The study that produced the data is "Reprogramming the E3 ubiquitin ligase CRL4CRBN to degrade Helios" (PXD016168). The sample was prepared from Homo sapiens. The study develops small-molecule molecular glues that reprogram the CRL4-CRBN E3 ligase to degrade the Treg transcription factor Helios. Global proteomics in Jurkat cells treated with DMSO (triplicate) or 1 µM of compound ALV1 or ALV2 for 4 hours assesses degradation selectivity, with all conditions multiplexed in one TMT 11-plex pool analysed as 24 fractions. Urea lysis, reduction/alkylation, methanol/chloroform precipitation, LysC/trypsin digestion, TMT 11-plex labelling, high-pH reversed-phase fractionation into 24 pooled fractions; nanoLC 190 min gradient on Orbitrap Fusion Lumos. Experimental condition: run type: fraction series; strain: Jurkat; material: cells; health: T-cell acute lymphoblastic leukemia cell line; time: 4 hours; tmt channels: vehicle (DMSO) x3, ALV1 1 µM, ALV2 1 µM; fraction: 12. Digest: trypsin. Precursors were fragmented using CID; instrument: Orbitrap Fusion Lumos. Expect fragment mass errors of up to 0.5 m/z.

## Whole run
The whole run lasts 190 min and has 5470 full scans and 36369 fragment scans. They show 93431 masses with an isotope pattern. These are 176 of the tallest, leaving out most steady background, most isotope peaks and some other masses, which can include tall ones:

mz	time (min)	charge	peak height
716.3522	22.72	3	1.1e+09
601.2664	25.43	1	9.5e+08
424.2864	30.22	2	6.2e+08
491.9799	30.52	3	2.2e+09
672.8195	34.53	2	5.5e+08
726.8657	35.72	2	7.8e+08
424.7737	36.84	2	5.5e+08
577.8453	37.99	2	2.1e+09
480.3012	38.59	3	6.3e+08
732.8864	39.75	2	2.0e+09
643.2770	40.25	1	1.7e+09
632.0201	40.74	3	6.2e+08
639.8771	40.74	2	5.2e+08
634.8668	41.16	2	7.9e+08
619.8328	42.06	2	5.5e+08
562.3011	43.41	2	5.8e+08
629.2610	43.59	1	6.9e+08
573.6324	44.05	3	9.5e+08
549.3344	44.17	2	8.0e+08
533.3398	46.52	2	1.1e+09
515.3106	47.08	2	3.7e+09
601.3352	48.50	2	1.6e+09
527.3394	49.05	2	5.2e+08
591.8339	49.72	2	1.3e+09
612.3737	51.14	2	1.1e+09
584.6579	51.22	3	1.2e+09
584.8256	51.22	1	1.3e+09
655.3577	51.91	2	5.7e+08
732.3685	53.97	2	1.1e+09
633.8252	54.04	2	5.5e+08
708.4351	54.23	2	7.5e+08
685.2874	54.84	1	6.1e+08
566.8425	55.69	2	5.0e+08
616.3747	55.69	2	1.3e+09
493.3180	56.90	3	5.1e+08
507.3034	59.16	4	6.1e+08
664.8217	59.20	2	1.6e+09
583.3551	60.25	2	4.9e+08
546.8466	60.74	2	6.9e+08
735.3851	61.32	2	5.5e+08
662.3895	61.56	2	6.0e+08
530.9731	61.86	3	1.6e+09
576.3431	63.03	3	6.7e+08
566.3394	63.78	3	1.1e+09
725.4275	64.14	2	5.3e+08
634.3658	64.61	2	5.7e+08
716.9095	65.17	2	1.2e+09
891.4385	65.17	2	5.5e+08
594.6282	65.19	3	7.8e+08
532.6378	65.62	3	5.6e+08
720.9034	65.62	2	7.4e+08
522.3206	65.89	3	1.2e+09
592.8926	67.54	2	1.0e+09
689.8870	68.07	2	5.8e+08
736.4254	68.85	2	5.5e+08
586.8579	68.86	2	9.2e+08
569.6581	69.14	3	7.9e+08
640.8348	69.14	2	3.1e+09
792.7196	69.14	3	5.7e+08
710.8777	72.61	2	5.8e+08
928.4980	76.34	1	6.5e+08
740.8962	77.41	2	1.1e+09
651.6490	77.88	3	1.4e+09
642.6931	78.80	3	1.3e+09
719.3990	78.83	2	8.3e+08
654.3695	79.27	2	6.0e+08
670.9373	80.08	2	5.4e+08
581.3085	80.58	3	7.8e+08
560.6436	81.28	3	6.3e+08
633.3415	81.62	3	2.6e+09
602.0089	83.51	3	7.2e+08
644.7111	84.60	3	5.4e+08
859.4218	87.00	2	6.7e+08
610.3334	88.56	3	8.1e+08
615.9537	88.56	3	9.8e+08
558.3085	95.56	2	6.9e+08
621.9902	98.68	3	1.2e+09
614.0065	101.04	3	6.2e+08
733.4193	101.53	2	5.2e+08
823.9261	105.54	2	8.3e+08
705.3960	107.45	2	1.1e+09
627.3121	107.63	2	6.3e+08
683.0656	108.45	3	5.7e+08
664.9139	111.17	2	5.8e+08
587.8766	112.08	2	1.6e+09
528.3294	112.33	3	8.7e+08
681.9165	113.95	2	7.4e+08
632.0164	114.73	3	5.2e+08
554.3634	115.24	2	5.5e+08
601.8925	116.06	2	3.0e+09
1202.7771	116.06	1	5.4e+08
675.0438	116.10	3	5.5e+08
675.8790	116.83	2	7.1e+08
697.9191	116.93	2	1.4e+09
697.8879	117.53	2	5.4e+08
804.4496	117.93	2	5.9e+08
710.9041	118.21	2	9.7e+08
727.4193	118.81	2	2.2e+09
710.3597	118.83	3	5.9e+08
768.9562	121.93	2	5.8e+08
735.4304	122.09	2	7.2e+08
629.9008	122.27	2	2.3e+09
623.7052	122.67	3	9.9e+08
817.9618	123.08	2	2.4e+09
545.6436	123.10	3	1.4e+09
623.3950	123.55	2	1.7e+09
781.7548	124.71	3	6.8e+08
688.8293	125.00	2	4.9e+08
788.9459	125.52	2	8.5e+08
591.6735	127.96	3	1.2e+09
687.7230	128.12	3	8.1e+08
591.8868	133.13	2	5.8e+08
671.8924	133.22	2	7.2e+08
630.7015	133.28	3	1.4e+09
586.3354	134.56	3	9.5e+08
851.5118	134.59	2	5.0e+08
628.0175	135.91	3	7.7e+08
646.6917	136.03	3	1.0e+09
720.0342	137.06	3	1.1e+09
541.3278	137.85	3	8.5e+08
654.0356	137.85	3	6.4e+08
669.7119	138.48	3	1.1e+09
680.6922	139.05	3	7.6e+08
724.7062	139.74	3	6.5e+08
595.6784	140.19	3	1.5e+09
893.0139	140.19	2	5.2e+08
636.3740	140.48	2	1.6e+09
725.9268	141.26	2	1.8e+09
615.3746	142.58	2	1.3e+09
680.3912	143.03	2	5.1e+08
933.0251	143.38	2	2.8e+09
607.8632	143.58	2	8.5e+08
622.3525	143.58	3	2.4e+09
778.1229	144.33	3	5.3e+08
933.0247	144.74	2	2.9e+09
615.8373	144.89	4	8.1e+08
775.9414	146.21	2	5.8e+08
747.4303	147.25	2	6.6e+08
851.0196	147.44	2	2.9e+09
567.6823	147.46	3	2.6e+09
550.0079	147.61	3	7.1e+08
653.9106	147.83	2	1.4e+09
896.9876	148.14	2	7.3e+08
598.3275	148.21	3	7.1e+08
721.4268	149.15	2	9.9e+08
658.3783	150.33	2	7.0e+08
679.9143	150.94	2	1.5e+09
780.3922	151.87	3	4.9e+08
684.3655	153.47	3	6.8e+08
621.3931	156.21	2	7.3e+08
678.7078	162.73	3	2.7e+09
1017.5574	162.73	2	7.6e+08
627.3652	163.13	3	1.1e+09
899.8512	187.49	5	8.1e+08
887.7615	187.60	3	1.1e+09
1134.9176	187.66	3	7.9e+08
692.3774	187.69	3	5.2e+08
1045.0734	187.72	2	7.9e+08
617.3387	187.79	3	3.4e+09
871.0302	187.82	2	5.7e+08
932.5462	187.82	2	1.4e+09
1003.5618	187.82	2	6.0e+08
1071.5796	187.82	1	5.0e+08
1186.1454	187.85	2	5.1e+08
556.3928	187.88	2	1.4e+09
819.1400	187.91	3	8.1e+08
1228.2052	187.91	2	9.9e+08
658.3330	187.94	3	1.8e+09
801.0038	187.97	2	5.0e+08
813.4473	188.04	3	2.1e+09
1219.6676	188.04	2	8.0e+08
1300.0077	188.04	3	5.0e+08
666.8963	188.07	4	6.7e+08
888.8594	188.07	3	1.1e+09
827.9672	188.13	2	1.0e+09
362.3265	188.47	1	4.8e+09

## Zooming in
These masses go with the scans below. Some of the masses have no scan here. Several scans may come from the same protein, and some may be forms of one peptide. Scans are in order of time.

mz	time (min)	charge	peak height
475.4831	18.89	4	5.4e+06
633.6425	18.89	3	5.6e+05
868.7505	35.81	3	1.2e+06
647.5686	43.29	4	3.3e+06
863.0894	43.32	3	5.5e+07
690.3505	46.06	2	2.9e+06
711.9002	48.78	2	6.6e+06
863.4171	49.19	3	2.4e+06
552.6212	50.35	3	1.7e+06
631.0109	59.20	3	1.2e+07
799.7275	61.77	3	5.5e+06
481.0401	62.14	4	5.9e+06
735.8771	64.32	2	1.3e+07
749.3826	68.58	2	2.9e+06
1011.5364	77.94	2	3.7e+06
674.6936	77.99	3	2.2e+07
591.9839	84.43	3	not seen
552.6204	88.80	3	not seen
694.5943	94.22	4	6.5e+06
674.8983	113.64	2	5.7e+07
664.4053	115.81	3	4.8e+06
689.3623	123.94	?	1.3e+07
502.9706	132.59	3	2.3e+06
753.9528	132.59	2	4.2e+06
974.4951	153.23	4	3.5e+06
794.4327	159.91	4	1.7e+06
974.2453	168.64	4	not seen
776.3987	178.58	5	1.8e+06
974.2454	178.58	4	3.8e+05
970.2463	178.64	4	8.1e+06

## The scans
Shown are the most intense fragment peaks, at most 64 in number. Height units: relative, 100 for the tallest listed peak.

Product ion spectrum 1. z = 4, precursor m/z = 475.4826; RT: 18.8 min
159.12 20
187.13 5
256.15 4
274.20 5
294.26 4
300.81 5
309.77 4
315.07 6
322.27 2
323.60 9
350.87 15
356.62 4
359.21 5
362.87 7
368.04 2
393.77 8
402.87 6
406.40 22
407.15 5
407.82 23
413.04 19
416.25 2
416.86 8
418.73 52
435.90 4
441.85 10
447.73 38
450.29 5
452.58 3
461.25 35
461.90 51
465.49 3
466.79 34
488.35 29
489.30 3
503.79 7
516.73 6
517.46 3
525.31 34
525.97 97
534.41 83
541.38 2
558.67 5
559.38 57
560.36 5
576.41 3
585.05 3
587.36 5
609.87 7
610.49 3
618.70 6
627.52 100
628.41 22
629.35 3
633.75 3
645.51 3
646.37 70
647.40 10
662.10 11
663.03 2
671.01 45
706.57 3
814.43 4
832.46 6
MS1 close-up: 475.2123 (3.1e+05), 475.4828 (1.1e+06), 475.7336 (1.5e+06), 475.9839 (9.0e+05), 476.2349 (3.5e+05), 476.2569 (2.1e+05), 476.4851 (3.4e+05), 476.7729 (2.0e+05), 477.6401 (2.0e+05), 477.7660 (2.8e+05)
First choice: [+229.1629]-EEASWQQSHHQFR (confident)
What each peak is: immonium W 159.12, y2 322.27, b1 359.21, y6^2 406.40, y9^3 418.73, y10^3 447.73, y3 450.29, b2 488.35, b2 iso1 489.30, y8^2 534.41, b3-H2O 541.38, b3 559.38, b3 iso1 560.36, y4 587.36, y9^2 627.52, b4 646.37, b4 iso1 647.40, y10-H2O^2 662.10, y10^2 671.01, b5-H2O 814.43, b5 832.46

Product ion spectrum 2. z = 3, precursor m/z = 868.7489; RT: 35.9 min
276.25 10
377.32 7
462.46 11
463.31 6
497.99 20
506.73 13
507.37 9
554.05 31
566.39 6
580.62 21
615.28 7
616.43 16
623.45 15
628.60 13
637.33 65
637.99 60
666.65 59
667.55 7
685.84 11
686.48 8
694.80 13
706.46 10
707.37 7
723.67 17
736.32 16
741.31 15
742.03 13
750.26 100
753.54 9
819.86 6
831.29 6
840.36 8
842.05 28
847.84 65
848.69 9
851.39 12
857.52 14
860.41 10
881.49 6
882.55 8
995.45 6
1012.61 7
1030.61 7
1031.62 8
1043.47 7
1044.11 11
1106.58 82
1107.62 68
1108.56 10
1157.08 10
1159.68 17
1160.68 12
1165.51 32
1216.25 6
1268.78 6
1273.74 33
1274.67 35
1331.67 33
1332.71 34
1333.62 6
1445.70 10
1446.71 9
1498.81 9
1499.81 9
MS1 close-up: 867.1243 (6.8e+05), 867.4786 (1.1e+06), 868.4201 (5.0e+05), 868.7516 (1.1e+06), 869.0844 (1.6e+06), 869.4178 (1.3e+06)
First choice: [+229.1629]-ASLN[+0.9840]HSTAFNPQPQSQM[+15.9949]QDTR (probable)
What each peak is: y2 276.25, b5^2 377.32, b8^2 506.73, y9^2 554.05, b9^2 580.62, b4 616.43, b10-H2O^2 628.60, b10^2 637.33, y11^2 666.65, b11^2 685.84, y12^2 723.67, b12^2 750.26, b5 753.54, y7 881.49, b8 1012.61, y9 1106.58, b9 1159.68, b9 iso1 1160.68, b19^2 1165.51, b10 1273.74, y11 1331.67, y12 1445.70, y12 iso1 1446.71, b12 1498.81, b12 iso1 1499.81

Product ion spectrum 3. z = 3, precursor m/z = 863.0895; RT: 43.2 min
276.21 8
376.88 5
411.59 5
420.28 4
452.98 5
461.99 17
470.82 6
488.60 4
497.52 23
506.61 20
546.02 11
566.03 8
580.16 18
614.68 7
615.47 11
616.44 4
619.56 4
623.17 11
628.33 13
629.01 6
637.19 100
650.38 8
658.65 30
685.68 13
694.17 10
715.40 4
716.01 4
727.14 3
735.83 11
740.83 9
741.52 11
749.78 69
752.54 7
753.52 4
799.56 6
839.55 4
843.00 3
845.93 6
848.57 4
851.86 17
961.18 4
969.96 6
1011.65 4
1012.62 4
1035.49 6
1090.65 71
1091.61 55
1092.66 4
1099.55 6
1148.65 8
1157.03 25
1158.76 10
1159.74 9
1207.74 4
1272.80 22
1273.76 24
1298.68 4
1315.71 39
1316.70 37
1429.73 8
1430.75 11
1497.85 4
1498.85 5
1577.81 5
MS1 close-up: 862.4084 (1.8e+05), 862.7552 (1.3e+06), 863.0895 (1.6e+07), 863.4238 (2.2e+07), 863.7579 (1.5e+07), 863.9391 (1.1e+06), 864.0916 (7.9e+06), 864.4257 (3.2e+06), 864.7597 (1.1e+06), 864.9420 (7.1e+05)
Against scan 2, the neutral mass is about 16.98 Da lighter. Recurring here: scan 2's b5^2, b8^2, b9^2, b10^2, b11^2, b12^2 and y2. Moved by the same mass, divided by the ion's charge: scan 2's b19^2 to 1157.03, y9^2 to 546.02, y11^2 to 658.65, y12^2 to 715.40.
First choice: [+229.1629]-ASLNHSTAFNPQPQSQMQDTR (confident)
What each peak is: y2 276.21, b5^2 376.88, b6^2 420.28, b7-H2O^2 461.99, b7^2 470.82, y8^2 or b8-H2O^2 497.52, b8^2 506.61, y9^2 546.02, b9^2 580.16, b4 615.47, b4 iso1 616.44, b10^2 637.19, y5 650.38, y11^2 658.65, b11^2 685.68, y12^2 715.40, b12-H2O^2 or b12-NH3^2 740.83, b12^2 749.78, b5 752.54, b5 iso1 753.52, b6 839.55, y7-NH3 848.57, b8 1011.65, y9 1090.65, y9 iso1 1091.61, b19^2 1157.03, b9 1158.76, b9 iso1 1159.74, b10 1272.80, y11-NH3 1298.68, y11 1315.71, y11 iso1 1316.70, y12 1429.73, b12 1497.85

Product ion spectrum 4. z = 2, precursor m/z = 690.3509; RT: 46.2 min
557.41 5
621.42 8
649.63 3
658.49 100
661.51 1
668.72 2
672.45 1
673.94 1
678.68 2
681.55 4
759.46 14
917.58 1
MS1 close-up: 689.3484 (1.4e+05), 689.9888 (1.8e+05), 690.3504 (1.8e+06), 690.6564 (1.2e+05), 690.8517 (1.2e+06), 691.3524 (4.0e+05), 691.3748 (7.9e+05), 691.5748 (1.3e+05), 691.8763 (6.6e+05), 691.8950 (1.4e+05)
First choice: [+229.1629]-ATNQDWM[+15.9949]LR (possible)
What each peak is: y4 621.42, p-H2O^2 681.55, b5 759.46

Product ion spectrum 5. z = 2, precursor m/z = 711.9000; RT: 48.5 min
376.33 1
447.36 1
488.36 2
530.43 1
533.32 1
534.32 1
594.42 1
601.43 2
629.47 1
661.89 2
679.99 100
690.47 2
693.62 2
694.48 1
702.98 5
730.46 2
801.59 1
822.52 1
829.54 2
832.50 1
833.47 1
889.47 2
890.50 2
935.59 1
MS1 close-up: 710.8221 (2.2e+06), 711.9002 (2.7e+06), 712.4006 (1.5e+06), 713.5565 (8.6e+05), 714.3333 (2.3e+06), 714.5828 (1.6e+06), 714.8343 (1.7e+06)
First choice: [+229.1629]-EEIEVM[+15.9949]AK[+229.1629] (probable)
What each peak is: b2 488.36, y3 594.42, p-H2O^2 702.98, b4 730.46, b5 829.54

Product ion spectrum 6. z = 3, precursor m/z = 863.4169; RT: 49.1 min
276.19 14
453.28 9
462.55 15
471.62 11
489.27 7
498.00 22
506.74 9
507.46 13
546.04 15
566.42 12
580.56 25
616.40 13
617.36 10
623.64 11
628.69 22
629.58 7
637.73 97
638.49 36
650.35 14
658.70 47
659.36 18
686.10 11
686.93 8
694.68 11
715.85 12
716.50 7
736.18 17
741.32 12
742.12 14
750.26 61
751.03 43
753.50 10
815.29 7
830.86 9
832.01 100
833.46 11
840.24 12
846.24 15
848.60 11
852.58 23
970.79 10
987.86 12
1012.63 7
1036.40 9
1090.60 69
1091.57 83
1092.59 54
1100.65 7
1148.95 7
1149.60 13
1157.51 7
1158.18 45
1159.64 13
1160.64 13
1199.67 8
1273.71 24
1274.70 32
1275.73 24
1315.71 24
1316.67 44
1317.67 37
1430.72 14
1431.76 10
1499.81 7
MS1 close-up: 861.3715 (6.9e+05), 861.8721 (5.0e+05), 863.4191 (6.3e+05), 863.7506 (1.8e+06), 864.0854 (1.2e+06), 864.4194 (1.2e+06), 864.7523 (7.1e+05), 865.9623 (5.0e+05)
Relative to scan 3, this peptide measures about 0.98 Da heavier. Recurring here: scan 3's b11^2, b12^2, b19^2, y2, y5, y9, y9^2 and y11.
First choice: [+229.1629]-ASLN[+0.9840]HSTAFNPQPQSQMQDTR (probable)
What each peak is: y2 276.19, b7^2 471.62, b8^2 506.74, y9^2 546.04, b9^2 580.56, b4 616.40, b10^2 637.73, y5 650.35, y11^2 or y17^3 658.70, b11^2 686.10, b12^2 750.26, b5 753.50, y14-H2O^2 815.29, b8 1012.63, y9 1090.60, b19-NH3^2 1148.95, b19^2 1157.51, b9 1159.64, b10 1273.71, y11 1315.71

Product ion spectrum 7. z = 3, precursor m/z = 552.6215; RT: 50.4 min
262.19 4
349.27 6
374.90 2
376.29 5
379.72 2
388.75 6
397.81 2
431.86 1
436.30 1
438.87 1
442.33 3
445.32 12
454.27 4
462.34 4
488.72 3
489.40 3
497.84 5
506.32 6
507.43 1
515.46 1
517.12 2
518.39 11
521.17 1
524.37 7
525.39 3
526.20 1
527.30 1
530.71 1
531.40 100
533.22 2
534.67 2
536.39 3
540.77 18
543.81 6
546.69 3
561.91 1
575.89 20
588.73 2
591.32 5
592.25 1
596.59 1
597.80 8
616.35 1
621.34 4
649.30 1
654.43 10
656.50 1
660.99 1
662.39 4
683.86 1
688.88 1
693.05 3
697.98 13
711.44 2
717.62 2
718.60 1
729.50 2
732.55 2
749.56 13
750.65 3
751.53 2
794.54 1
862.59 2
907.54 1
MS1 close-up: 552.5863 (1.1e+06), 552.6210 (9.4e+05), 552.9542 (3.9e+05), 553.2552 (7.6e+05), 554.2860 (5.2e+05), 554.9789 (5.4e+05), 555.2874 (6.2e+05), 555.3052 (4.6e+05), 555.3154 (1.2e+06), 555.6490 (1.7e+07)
First choice: [+229.1629]-ASGM[+15.9949]TTLSAELSSR (confident)
What each peak is: y2 262.19, y3 349.27, b7^2 454.27, y4 462.34, b8^2 497.84, y5 591.32, y5 iso1 592.25, b11^2 654.43, y6 662.39, b12^2 697.98, y7 749.56, y7 iso1 750.65, y8 862.59

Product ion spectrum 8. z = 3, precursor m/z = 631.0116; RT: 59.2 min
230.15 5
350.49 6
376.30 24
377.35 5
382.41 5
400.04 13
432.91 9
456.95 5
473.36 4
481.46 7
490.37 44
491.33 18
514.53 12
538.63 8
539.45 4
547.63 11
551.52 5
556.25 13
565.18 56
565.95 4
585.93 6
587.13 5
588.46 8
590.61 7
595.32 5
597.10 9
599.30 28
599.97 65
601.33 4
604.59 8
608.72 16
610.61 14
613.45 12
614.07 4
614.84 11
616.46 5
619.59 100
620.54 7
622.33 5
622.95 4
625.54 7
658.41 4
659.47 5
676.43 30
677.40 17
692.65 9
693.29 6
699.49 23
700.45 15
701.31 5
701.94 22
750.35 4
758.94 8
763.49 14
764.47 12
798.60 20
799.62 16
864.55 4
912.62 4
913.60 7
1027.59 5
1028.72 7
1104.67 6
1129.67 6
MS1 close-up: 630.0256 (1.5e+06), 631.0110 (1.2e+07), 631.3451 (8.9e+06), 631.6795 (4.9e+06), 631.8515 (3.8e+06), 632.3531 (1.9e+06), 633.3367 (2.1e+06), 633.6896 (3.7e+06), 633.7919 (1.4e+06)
First choice: [+229.1629]-AVEAVVNDTSGENK[+229.1629] (confident)
What each peak is: y1 376.30, y1 iso1 377.35, b6^2 400.04, y6^2 432.91, b7^2 456.95, y2-NH3 473.36, y2 490.37, y2 iso1 491.33, b8^2 514.53, y8^2 547.63, b9^2 565.18, y9^2 597.10, b10-H2O^2 599.30, y3-H2O 601.33, b10^2 608.72, y3 619.59, y3 iso1 620.54, y4-H2O 658.41, y4-NH3 659.47, y4 676.43, y4 iso1 677.40, b12-H2O^2 692.65, b5 699.49, y5 763.49, b6 798.60, y6 864.55, b7 912.62, b8 1027.59

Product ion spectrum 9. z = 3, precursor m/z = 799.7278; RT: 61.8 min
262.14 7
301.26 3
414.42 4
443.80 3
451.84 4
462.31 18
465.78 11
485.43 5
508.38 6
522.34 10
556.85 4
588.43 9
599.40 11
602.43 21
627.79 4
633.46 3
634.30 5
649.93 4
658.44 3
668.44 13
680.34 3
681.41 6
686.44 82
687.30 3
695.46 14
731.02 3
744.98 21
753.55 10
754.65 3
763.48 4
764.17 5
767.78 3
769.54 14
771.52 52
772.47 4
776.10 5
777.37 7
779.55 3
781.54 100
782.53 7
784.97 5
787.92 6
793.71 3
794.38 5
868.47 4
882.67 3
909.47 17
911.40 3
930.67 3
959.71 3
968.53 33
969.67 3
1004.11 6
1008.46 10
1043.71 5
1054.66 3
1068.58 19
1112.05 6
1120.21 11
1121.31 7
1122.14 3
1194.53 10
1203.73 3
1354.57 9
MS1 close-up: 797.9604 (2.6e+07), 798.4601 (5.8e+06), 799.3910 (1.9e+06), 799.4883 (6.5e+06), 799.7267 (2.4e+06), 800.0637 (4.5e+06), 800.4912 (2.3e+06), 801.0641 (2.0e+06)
First choice: [+229.1629]-K[+229.1629]GQGTIC[+57.0215]WVDC[+57.0215]GDAESR (confident)
What each peak is: y2 262.14, y4 462.31, b5^2 465.78, b6^2 522.34, b7^2 602.43, y6 634.30, b8-H2O^2 686.44, b8^2 695.46, b9^2 744.98, y7-NH3 777.37, y13^2 784.97, y7 794.38, b11^2 882.67, y8 909.47, b5 930.67, b13^2 968.53, b14^2 1004.11, y9 1008.46, b6 1043.71, b15^2 1068.58, b16^2 1112.05, y10 1194.53, b7 1203.73, y11 1354.57

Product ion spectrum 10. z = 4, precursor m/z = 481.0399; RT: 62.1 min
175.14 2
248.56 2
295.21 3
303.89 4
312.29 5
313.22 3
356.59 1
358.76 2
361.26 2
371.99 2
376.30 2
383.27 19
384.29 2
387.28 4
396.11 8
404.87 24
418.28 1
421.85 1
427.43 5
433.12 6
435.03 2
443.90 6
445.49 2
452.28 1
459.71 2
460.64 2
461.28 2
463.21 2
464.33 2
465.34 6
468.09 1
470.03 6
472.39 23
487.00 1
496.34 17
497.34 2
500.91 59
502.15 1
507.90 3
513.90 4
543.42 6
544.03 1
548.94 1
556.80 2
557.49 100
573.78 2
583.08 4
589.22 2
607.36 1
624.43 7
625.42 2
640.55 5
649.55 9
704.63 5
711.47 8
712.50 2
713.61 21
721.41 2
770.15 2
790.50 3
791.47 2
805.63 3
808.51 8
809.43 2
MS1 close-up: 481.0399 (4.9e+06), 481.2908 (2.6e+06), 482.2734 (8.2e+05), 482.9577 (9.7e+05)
First choice: [+229.1629]-K[+229.1629]EGLNLPSQLAHR (confident)
What each peak is: y2-NH3 295.21, y2 312.29, y3 383.27, y3 iso1 384.29, b3^2 387.28, y7-H2O^2 or y7-NH3^2 396.11, y7^2 404.87, b4^2 443.90, y4 496.34, y4 iso1 497.34, b5^2 500.91, b6^2 557.49, y5 624.43, y5 iso1 625.42, b8^2 649.55, y6 711.47, y6 iso1 712.50, b9^2 713.61, y7-H2O 790.50, y7-H2O iso1 791.47, b11^2 805.63, y7 808.51, y7 iso1 809.43

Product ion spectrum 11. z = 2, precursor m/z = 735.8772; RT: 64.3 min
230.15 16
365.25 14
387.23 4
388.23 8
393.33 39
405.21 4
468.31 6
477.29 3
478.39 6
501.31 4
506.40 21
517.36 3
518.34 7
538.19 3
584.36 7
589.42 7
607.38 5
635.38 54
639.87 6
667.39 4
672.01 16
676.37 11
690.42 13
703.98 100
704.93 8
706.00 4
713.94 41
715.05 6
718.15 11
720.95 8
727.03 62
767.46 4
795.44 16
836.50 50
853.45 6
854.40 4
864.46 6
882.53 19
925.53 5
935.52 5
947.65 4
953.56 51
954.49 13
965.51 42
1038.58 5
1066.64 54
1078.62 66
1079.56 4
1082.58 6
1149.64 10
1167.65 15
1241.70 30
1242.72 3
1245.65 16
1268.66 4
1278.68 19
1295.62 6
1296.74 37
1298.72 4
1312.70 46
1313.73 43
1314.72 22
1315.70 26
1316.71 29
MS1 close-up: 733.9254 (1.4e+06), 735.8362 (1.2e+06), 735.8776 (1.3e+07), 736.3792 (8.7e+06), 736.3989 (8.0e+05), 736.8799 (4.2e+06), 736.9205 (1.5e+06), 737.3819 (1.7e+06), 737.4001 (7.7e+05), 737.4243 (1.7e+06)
First choice: [+229.1629]-YLEC[+57.0215]SALTQ[+0.9840]R (confident)
What each peak is: a1 365.25, y3-H2O 387.23, y3-NH3 388.23, b1 393.33, y3 405.21, a2 478.39, y4-NH3 501.31, b2 506.40, y4 518.34, y5 589.42, a3 607.38, b3 635.38, y6 676.37, p-H2O^2 727.03, a4 767.46, b4 795.44, y7 836.50, b5-H2O 864.46, b5 882.53, a6 925.53, b6-H2O 935.52, y8-H2O 947.65, b6 953.56, b6 iso1 954.49, y8 965.51, a7 1038.58, b7 1066.64, y9 1078.62, y9 iso1 1079.56, b8-H2O 1149.64, b8 1167.65, a9 1268.66, b9-H2O 1278.68, b9 1296.74

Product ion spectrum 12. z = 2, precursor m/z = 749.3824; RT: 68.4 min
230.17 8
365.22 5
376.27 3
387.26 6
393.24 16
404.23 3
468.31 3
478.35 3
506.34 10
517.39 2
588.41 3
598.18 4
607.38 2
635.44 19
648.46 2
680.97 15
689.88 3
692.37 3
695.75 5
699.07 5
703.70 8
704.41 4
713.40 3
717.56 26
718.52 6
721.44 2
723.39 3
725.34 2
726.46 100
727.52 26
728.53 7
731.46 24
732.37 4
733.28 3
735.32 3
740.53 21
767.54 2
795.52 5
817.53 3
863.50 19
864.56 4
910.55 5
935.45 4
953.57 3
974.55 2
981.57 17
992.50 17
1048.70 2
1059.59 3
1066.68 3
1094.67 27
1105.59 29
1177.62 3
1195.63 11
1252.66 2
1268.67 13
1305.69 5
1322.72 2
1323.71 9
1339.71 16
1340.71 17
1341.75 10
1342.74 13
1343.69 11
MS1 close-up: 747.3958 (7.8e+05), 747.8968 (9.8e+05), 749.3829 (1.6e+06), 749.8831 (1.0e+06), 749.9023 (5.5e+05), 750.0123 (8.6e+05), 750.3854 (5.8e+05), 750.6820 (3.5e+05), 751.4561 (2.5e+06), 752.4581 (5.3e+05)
Against scan 11, the neutral mass is about 27.01 Da heavier. Shared peaks include scan 11's b1, b2, b3 and b4. Moved by the same mass: that scan's b9 to 1323.71, y7 to 863.50, y8 to 992.50, y9 to 1105.59.
First choice: [+229.1629]-YLEC[+57.0215]S[+27.9949]ALTQR (probable)
What each peak is: a1 365.22, y3-NH3 387.26, b1 393.24, y3 404.23, a2 478.35, b2 506.34, y4 517.39, y5 588.41, a3 607.38, b3 635.44, p-H2O^2 740.53, a4 767.54, b4 795.52, y7 863.50, y7 iso1 864.56, b5 910.55, a6 953.57, y8-H2O 974.55, b6 981.57, y8 992.50, a7 1066.68, b7 1094.67, y9 1105.59, b8-H2O 1177.62, b8 1195.63, b9-H2O 1305.69, b9 1323.71

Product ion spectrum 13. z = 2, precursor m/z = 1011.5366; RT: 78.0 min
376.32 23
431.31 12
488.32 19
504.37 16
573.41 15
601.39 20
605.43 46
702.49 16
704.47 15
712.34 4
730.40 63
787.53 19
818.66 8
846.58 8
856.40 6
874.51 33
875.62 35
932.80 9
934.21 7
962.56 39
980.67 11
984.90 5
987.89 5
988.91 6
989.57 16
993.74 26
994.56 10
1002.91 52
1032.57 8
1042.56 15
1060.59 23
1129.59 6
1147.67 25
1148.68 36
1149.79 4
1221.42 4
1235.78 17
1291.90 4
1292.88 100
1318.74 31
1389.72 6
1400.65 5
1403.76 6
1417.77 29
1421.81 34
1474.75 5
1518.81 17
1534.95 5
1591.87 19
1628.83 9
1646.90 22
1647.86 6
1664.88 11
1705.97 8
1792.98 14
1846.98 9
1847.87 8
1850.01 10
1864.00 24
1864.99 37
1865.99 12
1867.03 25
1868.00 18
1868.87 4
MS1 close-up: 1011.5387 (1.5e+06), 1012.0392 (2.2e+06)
First choice: [+229.1629]-SNGLEGSWSGNVTQK[+229.1629] (confident)
What each peak is: y1 376.32, b2 431.31, b3 488.32, y2 504.37, a4 573.41, b4 601.39, y3 605.43, a5 702.49, y4 704.47, b5-H2O 712.34, b5 730.40, b6 787.53, y5 818.66, a7 846.58, b7-H2O 856.40, b7 874.51, y6 875.62, y7 962.56, p-H2O^2 1002.91, a8 1032.57, b8-H2O 1042.56, b8 1060.59, b9-H2O 1129.59, b9 1147.67, y8 1148.68, y8 iso1 1149.79, y9 1235.78, y10 1292.88, b11 1318.74, a12 1389.72, b12-NH3 1400.65, y11-H2O 1403.76, b12 1417.77, y11 1421.81, b13 1518.81, y12 1534.95, y13 1591.87, b14-H2O 1628.83, b14 1646.90, b14 iso1 1647.86, y14 1705.97

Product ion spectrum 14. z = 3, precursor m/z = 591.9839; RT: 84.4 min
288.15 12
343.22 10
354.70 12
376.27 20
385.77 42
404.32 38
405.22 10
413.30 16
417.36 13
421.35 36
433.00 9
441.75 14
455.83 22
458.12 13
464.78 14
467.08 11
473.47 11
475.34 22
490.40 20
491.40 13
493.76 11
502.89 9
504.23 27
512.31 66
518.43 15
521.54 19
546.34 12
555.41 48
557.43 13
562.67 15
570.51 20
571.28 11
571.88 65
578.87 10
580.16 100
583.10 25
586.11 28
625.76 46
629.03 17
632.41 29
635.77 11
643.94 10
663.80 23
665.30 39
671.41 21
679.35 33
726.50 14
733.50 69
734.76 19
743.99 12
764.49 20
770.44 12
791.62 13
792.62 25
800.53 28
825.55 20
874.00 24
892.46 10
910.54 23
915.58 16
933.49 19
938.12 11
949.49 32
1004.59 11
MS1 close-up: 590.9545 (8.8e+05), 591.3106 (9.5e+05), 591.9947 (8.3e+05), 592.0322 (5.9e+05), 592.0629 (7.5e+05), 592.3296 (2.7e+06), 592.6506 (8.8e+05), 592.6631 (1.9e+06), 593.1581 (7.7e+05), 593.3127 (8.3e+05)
First choice: [+229.1629]-IPQGTVGQVM[+15.9949]LDDR (confident)
What each peak is: b1 343.22, b7^2 441.75, y8^2 475.34, y4 518.43, b9^2 555.41, b10^2 629.03, y5 665.30, b5 726.50, y6 764.49, b13^2 800.53, b6 825.55, y7 892.46, y8 949.49

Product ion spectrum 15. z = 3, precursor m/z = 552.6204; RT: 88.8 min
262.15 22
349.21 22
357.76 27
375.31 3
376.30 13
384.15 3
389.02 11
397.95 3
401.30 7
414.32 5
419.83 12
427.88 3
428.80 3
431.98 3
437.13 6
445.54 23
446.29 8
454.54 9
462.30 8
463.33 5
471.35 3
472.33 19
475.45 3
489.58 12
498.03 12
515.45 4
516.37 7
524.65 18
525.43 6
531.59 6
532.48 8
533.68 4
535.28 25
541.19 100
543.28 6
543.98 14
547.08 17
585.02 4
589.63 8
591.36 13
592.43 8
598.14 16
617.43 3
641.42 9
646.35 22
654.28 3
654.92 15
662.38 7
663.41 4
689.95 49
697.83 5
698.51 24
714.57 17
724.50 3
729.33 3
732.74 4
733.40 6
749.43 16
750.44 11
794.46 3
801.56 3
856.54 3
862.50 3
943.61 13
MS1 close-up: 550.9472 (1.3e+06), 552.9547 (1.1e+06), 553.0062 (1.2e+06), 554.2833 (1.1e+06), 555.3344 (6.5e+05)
The same precursor as scan 7, but 38 min later. Shared peaks include scan 7's b8^2, y2, y3, y4, y5, y6, y7 and y8.
First choice: [+229.1629]-ASGM[+15.9949]TTLSAELSSR (confident)
What each peak is: y2 262.15, y3 349.21, y7^2 375.31, y8^2 431.98, b7^2 454.54, y4 462.30, b8^2 498.03, y5 591.36, y6 662.38, y7 749.43, b6 794.46, y8 862.50

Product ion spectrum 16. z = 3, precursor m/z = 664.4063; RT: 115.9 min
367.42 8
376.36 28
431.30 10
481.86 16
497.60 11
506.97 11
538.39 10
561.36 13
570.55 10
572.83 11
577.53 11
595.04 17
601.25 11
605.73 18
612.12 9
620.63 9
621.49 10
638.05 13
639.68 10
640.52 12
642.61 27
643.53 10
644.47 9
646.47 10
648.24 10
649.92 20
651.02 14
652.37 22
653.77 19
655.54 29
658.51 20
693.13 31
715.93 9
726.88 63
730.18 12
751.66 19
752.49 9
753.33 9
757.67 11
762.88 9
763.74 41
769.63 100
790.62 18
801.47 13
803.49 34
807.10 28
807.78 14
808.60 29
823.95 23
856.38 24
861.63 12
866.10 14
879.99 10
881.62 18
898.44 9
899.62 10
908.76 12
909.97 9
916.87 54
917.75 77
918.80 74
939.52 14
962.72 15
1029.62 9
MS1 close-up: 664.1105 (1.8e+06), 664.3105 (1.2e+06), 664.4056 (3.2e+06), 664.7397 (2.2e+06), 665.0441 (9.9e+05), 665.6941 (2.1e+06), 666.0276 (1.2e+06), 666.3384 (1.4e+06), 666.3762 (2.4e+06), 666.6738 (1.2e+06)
First choice: [+229.1629]-DSEIELLTAGK[+229.1629]K[+229.1629] (confident)
What each peak is: y1 376.36, y6^2 538.39, b3 561.36, y7^2 595.04, y3 790.62, b5 803.49, b11^2 808.60, y4 861.63, y5 962.72, b7 1029.62

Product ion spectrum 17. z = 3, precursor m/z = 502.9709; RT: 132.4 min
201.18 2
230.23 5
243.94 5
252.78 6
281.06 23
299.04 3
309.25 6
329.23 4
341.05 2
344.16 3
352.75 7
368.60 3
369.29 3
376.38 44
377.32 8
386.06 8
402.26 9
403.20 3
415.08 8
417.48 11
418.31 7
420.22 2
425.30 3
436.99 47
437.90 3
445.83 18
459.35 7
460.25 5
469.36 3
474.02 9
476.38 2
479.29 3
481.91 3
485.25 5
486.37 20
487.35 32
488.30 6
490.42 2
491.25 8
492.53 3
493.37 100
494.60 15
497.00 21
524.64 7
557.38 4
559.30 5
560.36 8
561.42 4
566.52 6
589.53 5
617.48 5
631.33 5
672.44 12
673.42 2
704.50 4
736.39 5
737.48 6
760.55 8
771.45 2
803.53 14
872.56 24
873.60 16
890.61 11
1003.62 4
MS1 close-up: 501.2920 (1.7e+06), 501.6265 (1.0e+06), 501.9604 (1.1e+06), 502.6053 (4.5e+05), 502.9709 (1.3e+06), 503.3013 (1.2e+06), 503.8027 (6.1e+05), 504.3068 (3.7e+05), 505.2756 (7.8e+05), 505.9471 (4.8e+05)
First choice: [+229.1629]-SEILMSLQK[+229.1629] (confident)
What each peak is: y3^2 309.25, y4^2 352.75, y1 376.38, y1 iso1 377.32, b5^2 402.26, b6-H2O^2 436.99, b6^2 445.83, y2-H2O 486.37, y2-NH3 487.35, y2-NH3 iso1 488.30, b7-H2O^2 493.37, p-H2O^3 497.00, b3 559.30, b8^2 566.52, y3 617.48, b4 672.44, b4 iso1 673.42, y4 704.50, b5 803.53, b6-H2O 872.56, b6-H2O iso1 873.60, b6 890.61, b7 1003.62

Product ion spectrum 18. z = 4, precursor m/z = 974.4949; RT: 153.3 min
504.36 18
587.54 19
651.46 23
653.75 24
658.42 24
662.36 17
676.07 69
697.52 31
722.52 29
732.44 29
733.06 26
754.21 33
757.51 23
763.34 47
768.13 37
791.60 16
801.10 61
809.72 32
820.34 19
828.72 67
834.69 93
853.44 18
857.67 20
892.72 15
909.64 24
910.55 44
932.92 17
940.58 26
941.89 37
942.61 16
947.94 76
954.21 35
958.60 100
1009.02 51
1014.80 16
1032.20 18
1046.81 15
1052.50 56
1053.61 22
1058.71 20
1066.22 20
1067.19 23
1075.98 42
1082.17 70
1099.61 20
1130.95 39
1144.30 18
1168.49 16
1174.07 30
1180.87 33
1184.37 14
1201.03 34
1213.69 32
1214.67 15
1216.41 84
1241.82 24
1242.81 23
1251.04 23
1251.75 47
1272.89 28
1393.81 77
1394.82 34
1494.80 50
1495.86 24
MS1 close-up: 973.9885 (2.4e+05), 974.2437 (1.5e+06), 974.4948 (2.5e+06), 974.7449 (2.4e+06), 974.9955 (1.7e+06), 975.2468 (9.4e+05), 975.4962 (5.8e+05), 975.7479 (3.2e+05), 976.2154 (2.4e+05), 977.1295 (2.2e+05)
First choice: [+229.1629]-QQIEELENHLATQANNSHITPQDLSMAM[+15.9949]QK[+229.1629] as its M+1 isotope (probable)
What each peak is: y2 504.36, y3 651.46, b9^2 676.07, y10^2 697.52, y4 722.52, b10^2 732.44, b18^3 763.34, b11^2 768.13, b19^3 801.10, b20^3 834.69, y5 853.44, y6 940.58, b23^3 947.94, b25^3 1014.80, b16^2 1032.20, y17^2 1066.22, b17^2 1075.98, b27^3 1082.17, b7 1099.61, b18^2 1144.30, y8 1168.49, y19^2 1180.87, b19^2 1201.03, b8 1213.69, b8 iso1 1214.67, y20^2 1216.41, b20^2 1251.04, y21^2 1272.89, y10 1393.81, y10 iso1 1394.82, y11 1494.80, y11 iso1 1495.86

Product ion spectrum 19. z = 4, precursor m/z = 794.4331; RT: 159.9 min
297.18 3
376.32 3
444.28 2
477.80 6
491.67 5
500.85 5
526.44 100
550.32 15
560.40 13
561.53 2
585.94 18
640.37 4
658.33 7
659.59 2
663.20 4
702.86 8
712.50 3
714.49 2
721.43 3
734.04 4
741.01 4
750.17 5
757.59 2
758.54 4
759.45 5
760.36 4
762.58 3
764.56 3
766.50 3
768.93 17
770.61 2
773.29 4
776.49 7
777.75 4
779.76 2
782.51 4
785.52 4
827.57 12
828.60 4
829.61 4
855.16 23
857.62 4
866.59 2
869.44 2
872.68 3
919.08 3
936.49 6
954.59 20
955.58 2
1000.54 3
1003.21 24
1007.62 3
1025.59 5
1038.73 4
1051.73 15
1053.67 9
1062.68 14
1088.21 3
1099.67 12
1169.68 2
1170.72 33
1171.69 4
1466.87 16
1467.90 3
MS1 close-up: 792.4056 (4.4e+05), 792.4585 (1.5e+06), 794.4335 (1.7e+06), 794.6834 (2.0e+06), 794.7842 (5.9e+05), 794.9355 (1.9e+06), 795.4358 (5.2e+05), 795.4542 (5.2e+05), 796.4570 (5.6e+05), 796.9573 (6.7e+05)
First choice: [+229.1629]-ETPQDSLVAPAQPPSQTFPPPSLPSK[+229.1629] (confident)
What each peak is: y1 376.32, y8^2 526.44, b8^2 550.32, y3 560.40, y3 iso1 561.53, b9^2 585.94, y11^2 714.49, y14^2 855.16, y6 857.62, b6-H2O 869.44, y15^2 919.08, y7 or y16^2 954.59, b7 1000.54, y17^2 1003.21, y18^2 1038.73, y8 1051.73, b18-H2O^2 1053.67, b18^2 1062.68, y19^2 1088.21, b8 1099.67, b9 1170.72, b9 iso1 1171.69, b12 1466.87, b12 iso1 1467.90

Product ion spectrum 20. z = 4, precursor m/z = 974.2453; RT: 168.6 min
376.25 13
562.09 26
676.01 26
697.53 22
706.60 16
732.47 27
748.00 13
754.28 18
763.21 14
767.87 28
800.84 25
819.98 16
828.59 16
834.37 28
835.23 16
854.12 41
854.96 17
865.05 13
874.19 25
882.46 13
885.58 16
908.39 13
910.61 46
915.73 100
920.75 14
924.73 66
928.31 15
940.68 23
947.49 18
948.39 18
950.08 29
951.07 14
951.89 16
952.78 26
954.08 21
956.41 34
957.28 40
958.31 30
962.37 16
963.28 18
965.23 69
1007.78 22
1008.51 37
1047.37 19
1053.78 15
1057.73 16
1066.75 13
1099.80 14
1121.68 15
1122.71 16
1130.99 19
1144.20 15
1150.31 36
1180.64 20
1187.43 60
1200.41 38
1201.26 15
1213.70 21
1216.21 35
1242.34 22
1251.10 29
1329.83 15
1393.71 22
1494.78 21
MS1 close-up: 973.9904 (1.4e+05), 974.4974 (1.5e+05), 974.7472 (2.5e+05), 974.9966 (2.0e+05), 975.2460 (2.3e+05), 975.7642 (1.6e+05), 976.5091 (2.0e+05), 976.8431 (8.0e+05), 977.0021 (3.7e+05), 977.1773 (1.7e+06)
First choice: [+229.1629]-QQIEELENHLATQANNSHITPQDLSM[+15.9949]AMQK[+229.1629] (likely); else [+229.1629]-QQIEELENHLATQANNSHITPQDLSMAM[+15.9949]QK[+229.1629] (unlikely)
What each peak is for the first candidate: y1 376.25, b9^2 676.01, y10^2 697.53, y4 706.60, b10^2 732.47, y11^2 or y18-H2O^3 748.00, b18^3 763.21, b11^2 767.87, b13^2 882.46, y6 940.68, y7 1053.78, b28^3 or y28-H2O^3 1130.99, b18^2 1144.20, y19^2 1180.64, b19^2 1200.41, b8 1213.70, y20^2 1216.21, b20-H2O^2 1242.34, b20^2 1251.10, y10 1393.71, y11 1494.78

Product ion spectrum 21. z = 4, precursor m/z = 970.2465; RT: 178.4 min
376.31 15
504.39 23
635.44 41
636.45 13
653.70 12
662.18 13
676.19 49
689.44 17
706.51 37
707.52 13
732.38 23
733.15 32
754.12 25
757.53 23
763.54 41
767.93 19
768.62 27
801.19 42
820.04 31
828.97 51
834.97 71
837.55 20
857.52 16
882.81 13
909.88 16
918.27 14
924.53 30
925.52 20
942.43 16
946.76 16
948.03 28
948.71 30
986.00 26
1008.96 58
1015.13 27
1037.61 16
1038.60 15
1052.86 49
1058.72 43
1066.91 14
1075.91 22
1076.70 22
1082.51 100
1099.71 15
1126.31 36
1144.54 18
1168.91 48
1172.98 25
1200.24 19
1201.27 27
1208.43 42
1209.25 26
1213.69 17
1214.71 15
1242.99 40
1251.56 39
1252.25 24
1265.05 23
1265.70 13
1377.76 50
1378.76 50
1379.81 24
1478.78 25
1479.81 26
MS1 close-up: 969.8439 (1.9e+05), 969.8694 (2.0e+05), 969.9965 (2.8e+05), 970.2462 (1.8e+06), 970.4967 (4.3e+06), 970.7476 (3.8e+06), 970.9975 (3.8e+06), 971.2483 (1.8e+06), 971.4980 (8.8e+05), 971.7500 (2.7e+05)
First choice: [+229.1629]-QQIEELENHLATQANNSHITPQDLSMAMQK[+229.1629] (confident)
What each peak is: y1 376.31, y2 504.39, y3 635.44, y3 iso1 636.45, b9^2 676.19, y4-NH3 or y10^2 689.44, y4 706.51, y4 iso1 707.52, b10^2 732.38, b18^3 763.54, b11^2 767.93, b19^3 801.19, y5 837.55, b5 857.52, b13^2 882.81, b14^2 918.27, y6 924.53, y6 iso1 925.52, b23^3 948.03, y7 1037.61, b17^2 1075.91, b7 1099.71, b18^2 1144.54, y19^2 1172.98, y20^2 1208.43, b8 1213.69, b8 iso1 1214.71, b20^2 1251.56, y21^2 1265.05, y10 1377.76, y10 iso1 1378.76, y11 1478.78, y11 iso1 1479.81

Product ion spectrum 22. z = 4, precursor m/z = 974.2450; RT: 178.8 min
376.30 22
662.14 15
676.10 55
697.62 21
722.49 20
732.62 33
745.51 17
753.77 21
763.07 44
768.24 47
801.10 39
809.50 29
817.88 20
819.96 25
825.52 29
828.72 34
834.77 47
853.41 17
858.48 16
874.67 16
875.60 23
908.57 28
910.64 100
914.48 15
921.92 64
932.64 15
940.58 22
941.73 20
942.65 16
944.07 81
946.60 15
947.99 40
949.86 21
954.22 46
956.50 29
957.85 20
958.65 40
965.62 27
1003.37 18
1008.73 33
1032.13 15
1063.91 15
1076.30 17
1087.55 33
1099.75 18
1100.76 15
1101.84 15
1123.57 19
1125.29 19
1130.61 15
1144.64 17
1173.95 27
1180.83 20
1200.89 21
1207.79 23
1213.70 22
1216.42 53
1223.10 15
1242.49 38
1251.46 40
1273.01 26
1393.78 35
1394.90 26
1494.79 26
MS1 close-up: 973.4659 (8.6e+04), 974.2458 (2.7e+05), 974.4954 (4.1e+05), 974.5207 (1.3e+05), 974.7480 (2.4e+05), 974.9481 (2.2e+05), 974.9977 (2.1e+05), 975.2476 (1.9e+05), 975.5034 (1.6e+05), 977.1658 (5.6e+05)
Against scan 21, this peptide measures about 15.99 Da heavier. Recurring here: scan 21's b9^2, b10^2, b11^2, b18^3, b19^3, b20^2, b23^3 and y1. Moved by the same mass: scan 21's y4 to 722.49, y5 to 853.41, y6 to 940.58, y10 to 1393.78, y11 to 1494.79.
First choice: [+229.1629]-QQIEELENHLATQANNSHITPQDLSMAM[+15.9949]QK[+229.1629] (probable); else [+229.1629]-QQIEELENHLATQANNSHITPQDLSM[+15.9949]AMQK[+229.1629] (unlikely)
What each peak is for the first candidate: y1 376.30, b9^2 676.10, y10^2 697.62, y4 722.49, b10^2 732.62, b18^3 763.07, b11^2 768.24, b19^3 801.10, b20^3 834.77, y5 853.41, y23^3 932.64, y6 940.58, b23^3 947.99, b16^2 1032.13, y19^2 1180.83, b19^2 1200.89, b8 1213.70, y20^2 1216.42, b20^2 1251.46, y21^2 1273.01, y10 1393.78, y10 iso1 1394.90, y11 1494.79

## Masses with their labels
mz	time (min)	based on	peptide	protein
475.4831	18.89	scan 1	[+229.1629]-EEASWQQSHHQFR	MDN1
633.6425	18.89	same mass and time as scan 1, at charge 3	[+229.1629]-EEASWQQSHHQFR	MDN1
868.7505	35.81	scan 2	[+229.1629]-ASLN[+0.9840]HSTAFNPQPQSQM[+15.9949]QDTR	RUNX1
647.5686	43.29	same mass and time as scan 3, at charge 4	[+229.1629]-ASLNHSTAFNPQPQSQMQDTR	RUNX1
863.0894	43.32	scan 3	[+229.1629]-ASLNHSTAFNPQPQSQMQDTR	RUNX1
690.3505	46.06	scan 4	[+229.1629]-ATNQDWM[+15.9949]LR (uncertain)	MDN1, if the peptide is right
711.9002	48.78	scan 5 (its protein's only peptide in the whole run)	[+229.1629]-EEIEVM[+15.9949]AK[+229.1629]	ZMPSTE24 (rests on one peptide)
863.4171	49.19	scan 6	[+229.1629]-ASLN[+0.9840]HSTAFNPQPQSQMQDTR	RUNX1
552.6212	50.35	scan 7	[+229.1629]-ASGM[+15.9949]TTLSAELSSR	RUNX1
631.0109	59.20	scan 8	[+229.1629]-AVEAVVNDTSGENK[+229.1629]	HEATR5B
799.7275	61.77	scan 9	[+229.1629]-K[+229.1629]GQGTIC[+57.0215]WVDC[+57.0215]GDAESR	PDIA5
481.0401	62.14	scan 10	[+229.1629]-K[+229.1629]EGLNLPSQLAHR	RFC3
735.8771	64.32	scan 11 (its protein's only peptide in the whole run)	[+229.1629]-YLEC[+57.0215]SALTQ[+0.9840]R	RAC1 (or a close relative) (rests on one peptide)
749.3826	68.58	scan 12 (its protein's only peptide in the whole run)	[+229.1629]-YLEC[+57.0215]S[+27.9949]ALTQR	RAC1 (or a close relative) (rests on one peptide)
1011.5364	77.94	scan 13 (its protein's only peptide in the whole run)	[+229.1629]-SNGLEGSWSGNVTQK[+229.1629]	JADE3 (rests on one peptide)
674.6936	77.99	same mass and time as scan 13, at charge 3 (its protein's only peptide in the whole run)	[+229.1629]-SNGLEGSWSGNVTQK[+229.1629]	JADE3 (rests on one peptide)
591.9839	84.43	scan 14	[+229.1629]-IPQGTVGQVM[+15.9949]LDDR	NUP188
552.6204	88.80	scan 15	[+229.1629]-ASGM[+15.9949]TTLSAELSSR	RUNX1
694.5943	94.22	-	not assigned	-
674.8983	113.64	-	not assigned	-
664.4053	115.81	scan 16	[+229.1629]-DSEIELLTAGK[+229.1629]K[+229.1629]	MDN1
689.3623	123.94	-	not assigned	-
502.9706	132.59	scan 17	[+229.1629]-SEILMSLQK[+229.1629]	HEATR5B
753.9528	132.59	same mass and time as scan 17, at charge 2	[+229.1629]-SEILMSLQK[+229.1629]	HEATR5B
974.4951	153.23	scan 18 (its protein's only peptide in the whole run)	[+229.1629]-QQIEELENHLATQANNSHITPQDLSMAM[+15.9949]QK[+229.1629] as its M+1 isotope	NUP58 (rests on one peptide)
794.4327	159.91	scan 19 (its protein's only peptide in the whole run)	[+229.1629]-ETPQDSLVAPAQPPSQTFPPPSLPSK[+229.1629]	AFF1 (rests on one peptide)
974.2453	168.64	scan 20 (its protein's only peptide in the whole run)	[+229.1629]-QQIEELENHLATQANNSHITPQDLSM[+15.9949]AMQK[+229.1629] (site uncertain)	NUP58 (rests on one peptide)
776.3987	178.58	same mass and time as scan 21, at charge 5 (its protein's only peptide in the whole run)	[+229.1629]-QQIEELENHLATQANNSHITPQDLSMAMQK[+229.1629]	NUP58 (rests on one peptide)
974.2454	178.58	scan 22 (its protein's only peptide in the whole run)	[+229.1629]-QQIEELENHLATQANNSHITPQDLSMAM[+15.9949]QK[+229.1629] (site uncertain)	NUP58 (rests on one peptide)
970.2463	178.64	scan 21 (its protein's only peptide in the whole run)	[+229.1629]-QQIEELENHLATQANNSHITPQDLSMAMQK[+229.1629]	NUP58 (rests on one peptide)

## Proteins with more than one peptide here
- Scans 1 and 16: 2 peptides of Midasin (MDN1, Q9NU22). These scans cover residues 1503-1514 and 3371-3383 of its 5596 residues. Scan 4 may belong here too.
- Scans 2, 3, 6, 7 and 15: 2 peptides of Runt-related transcription factor 1 (RUNX1, Q01196). These scans cover residues 224-244 and 280-293 of its 453 residues.
- Scans 8 and 17: 2 peptides of HEAT repeat-containing protein 5B (HEATR5B, Q9P2D3). These scans cover residues 154-162 and 391-404 of its 2071 residues.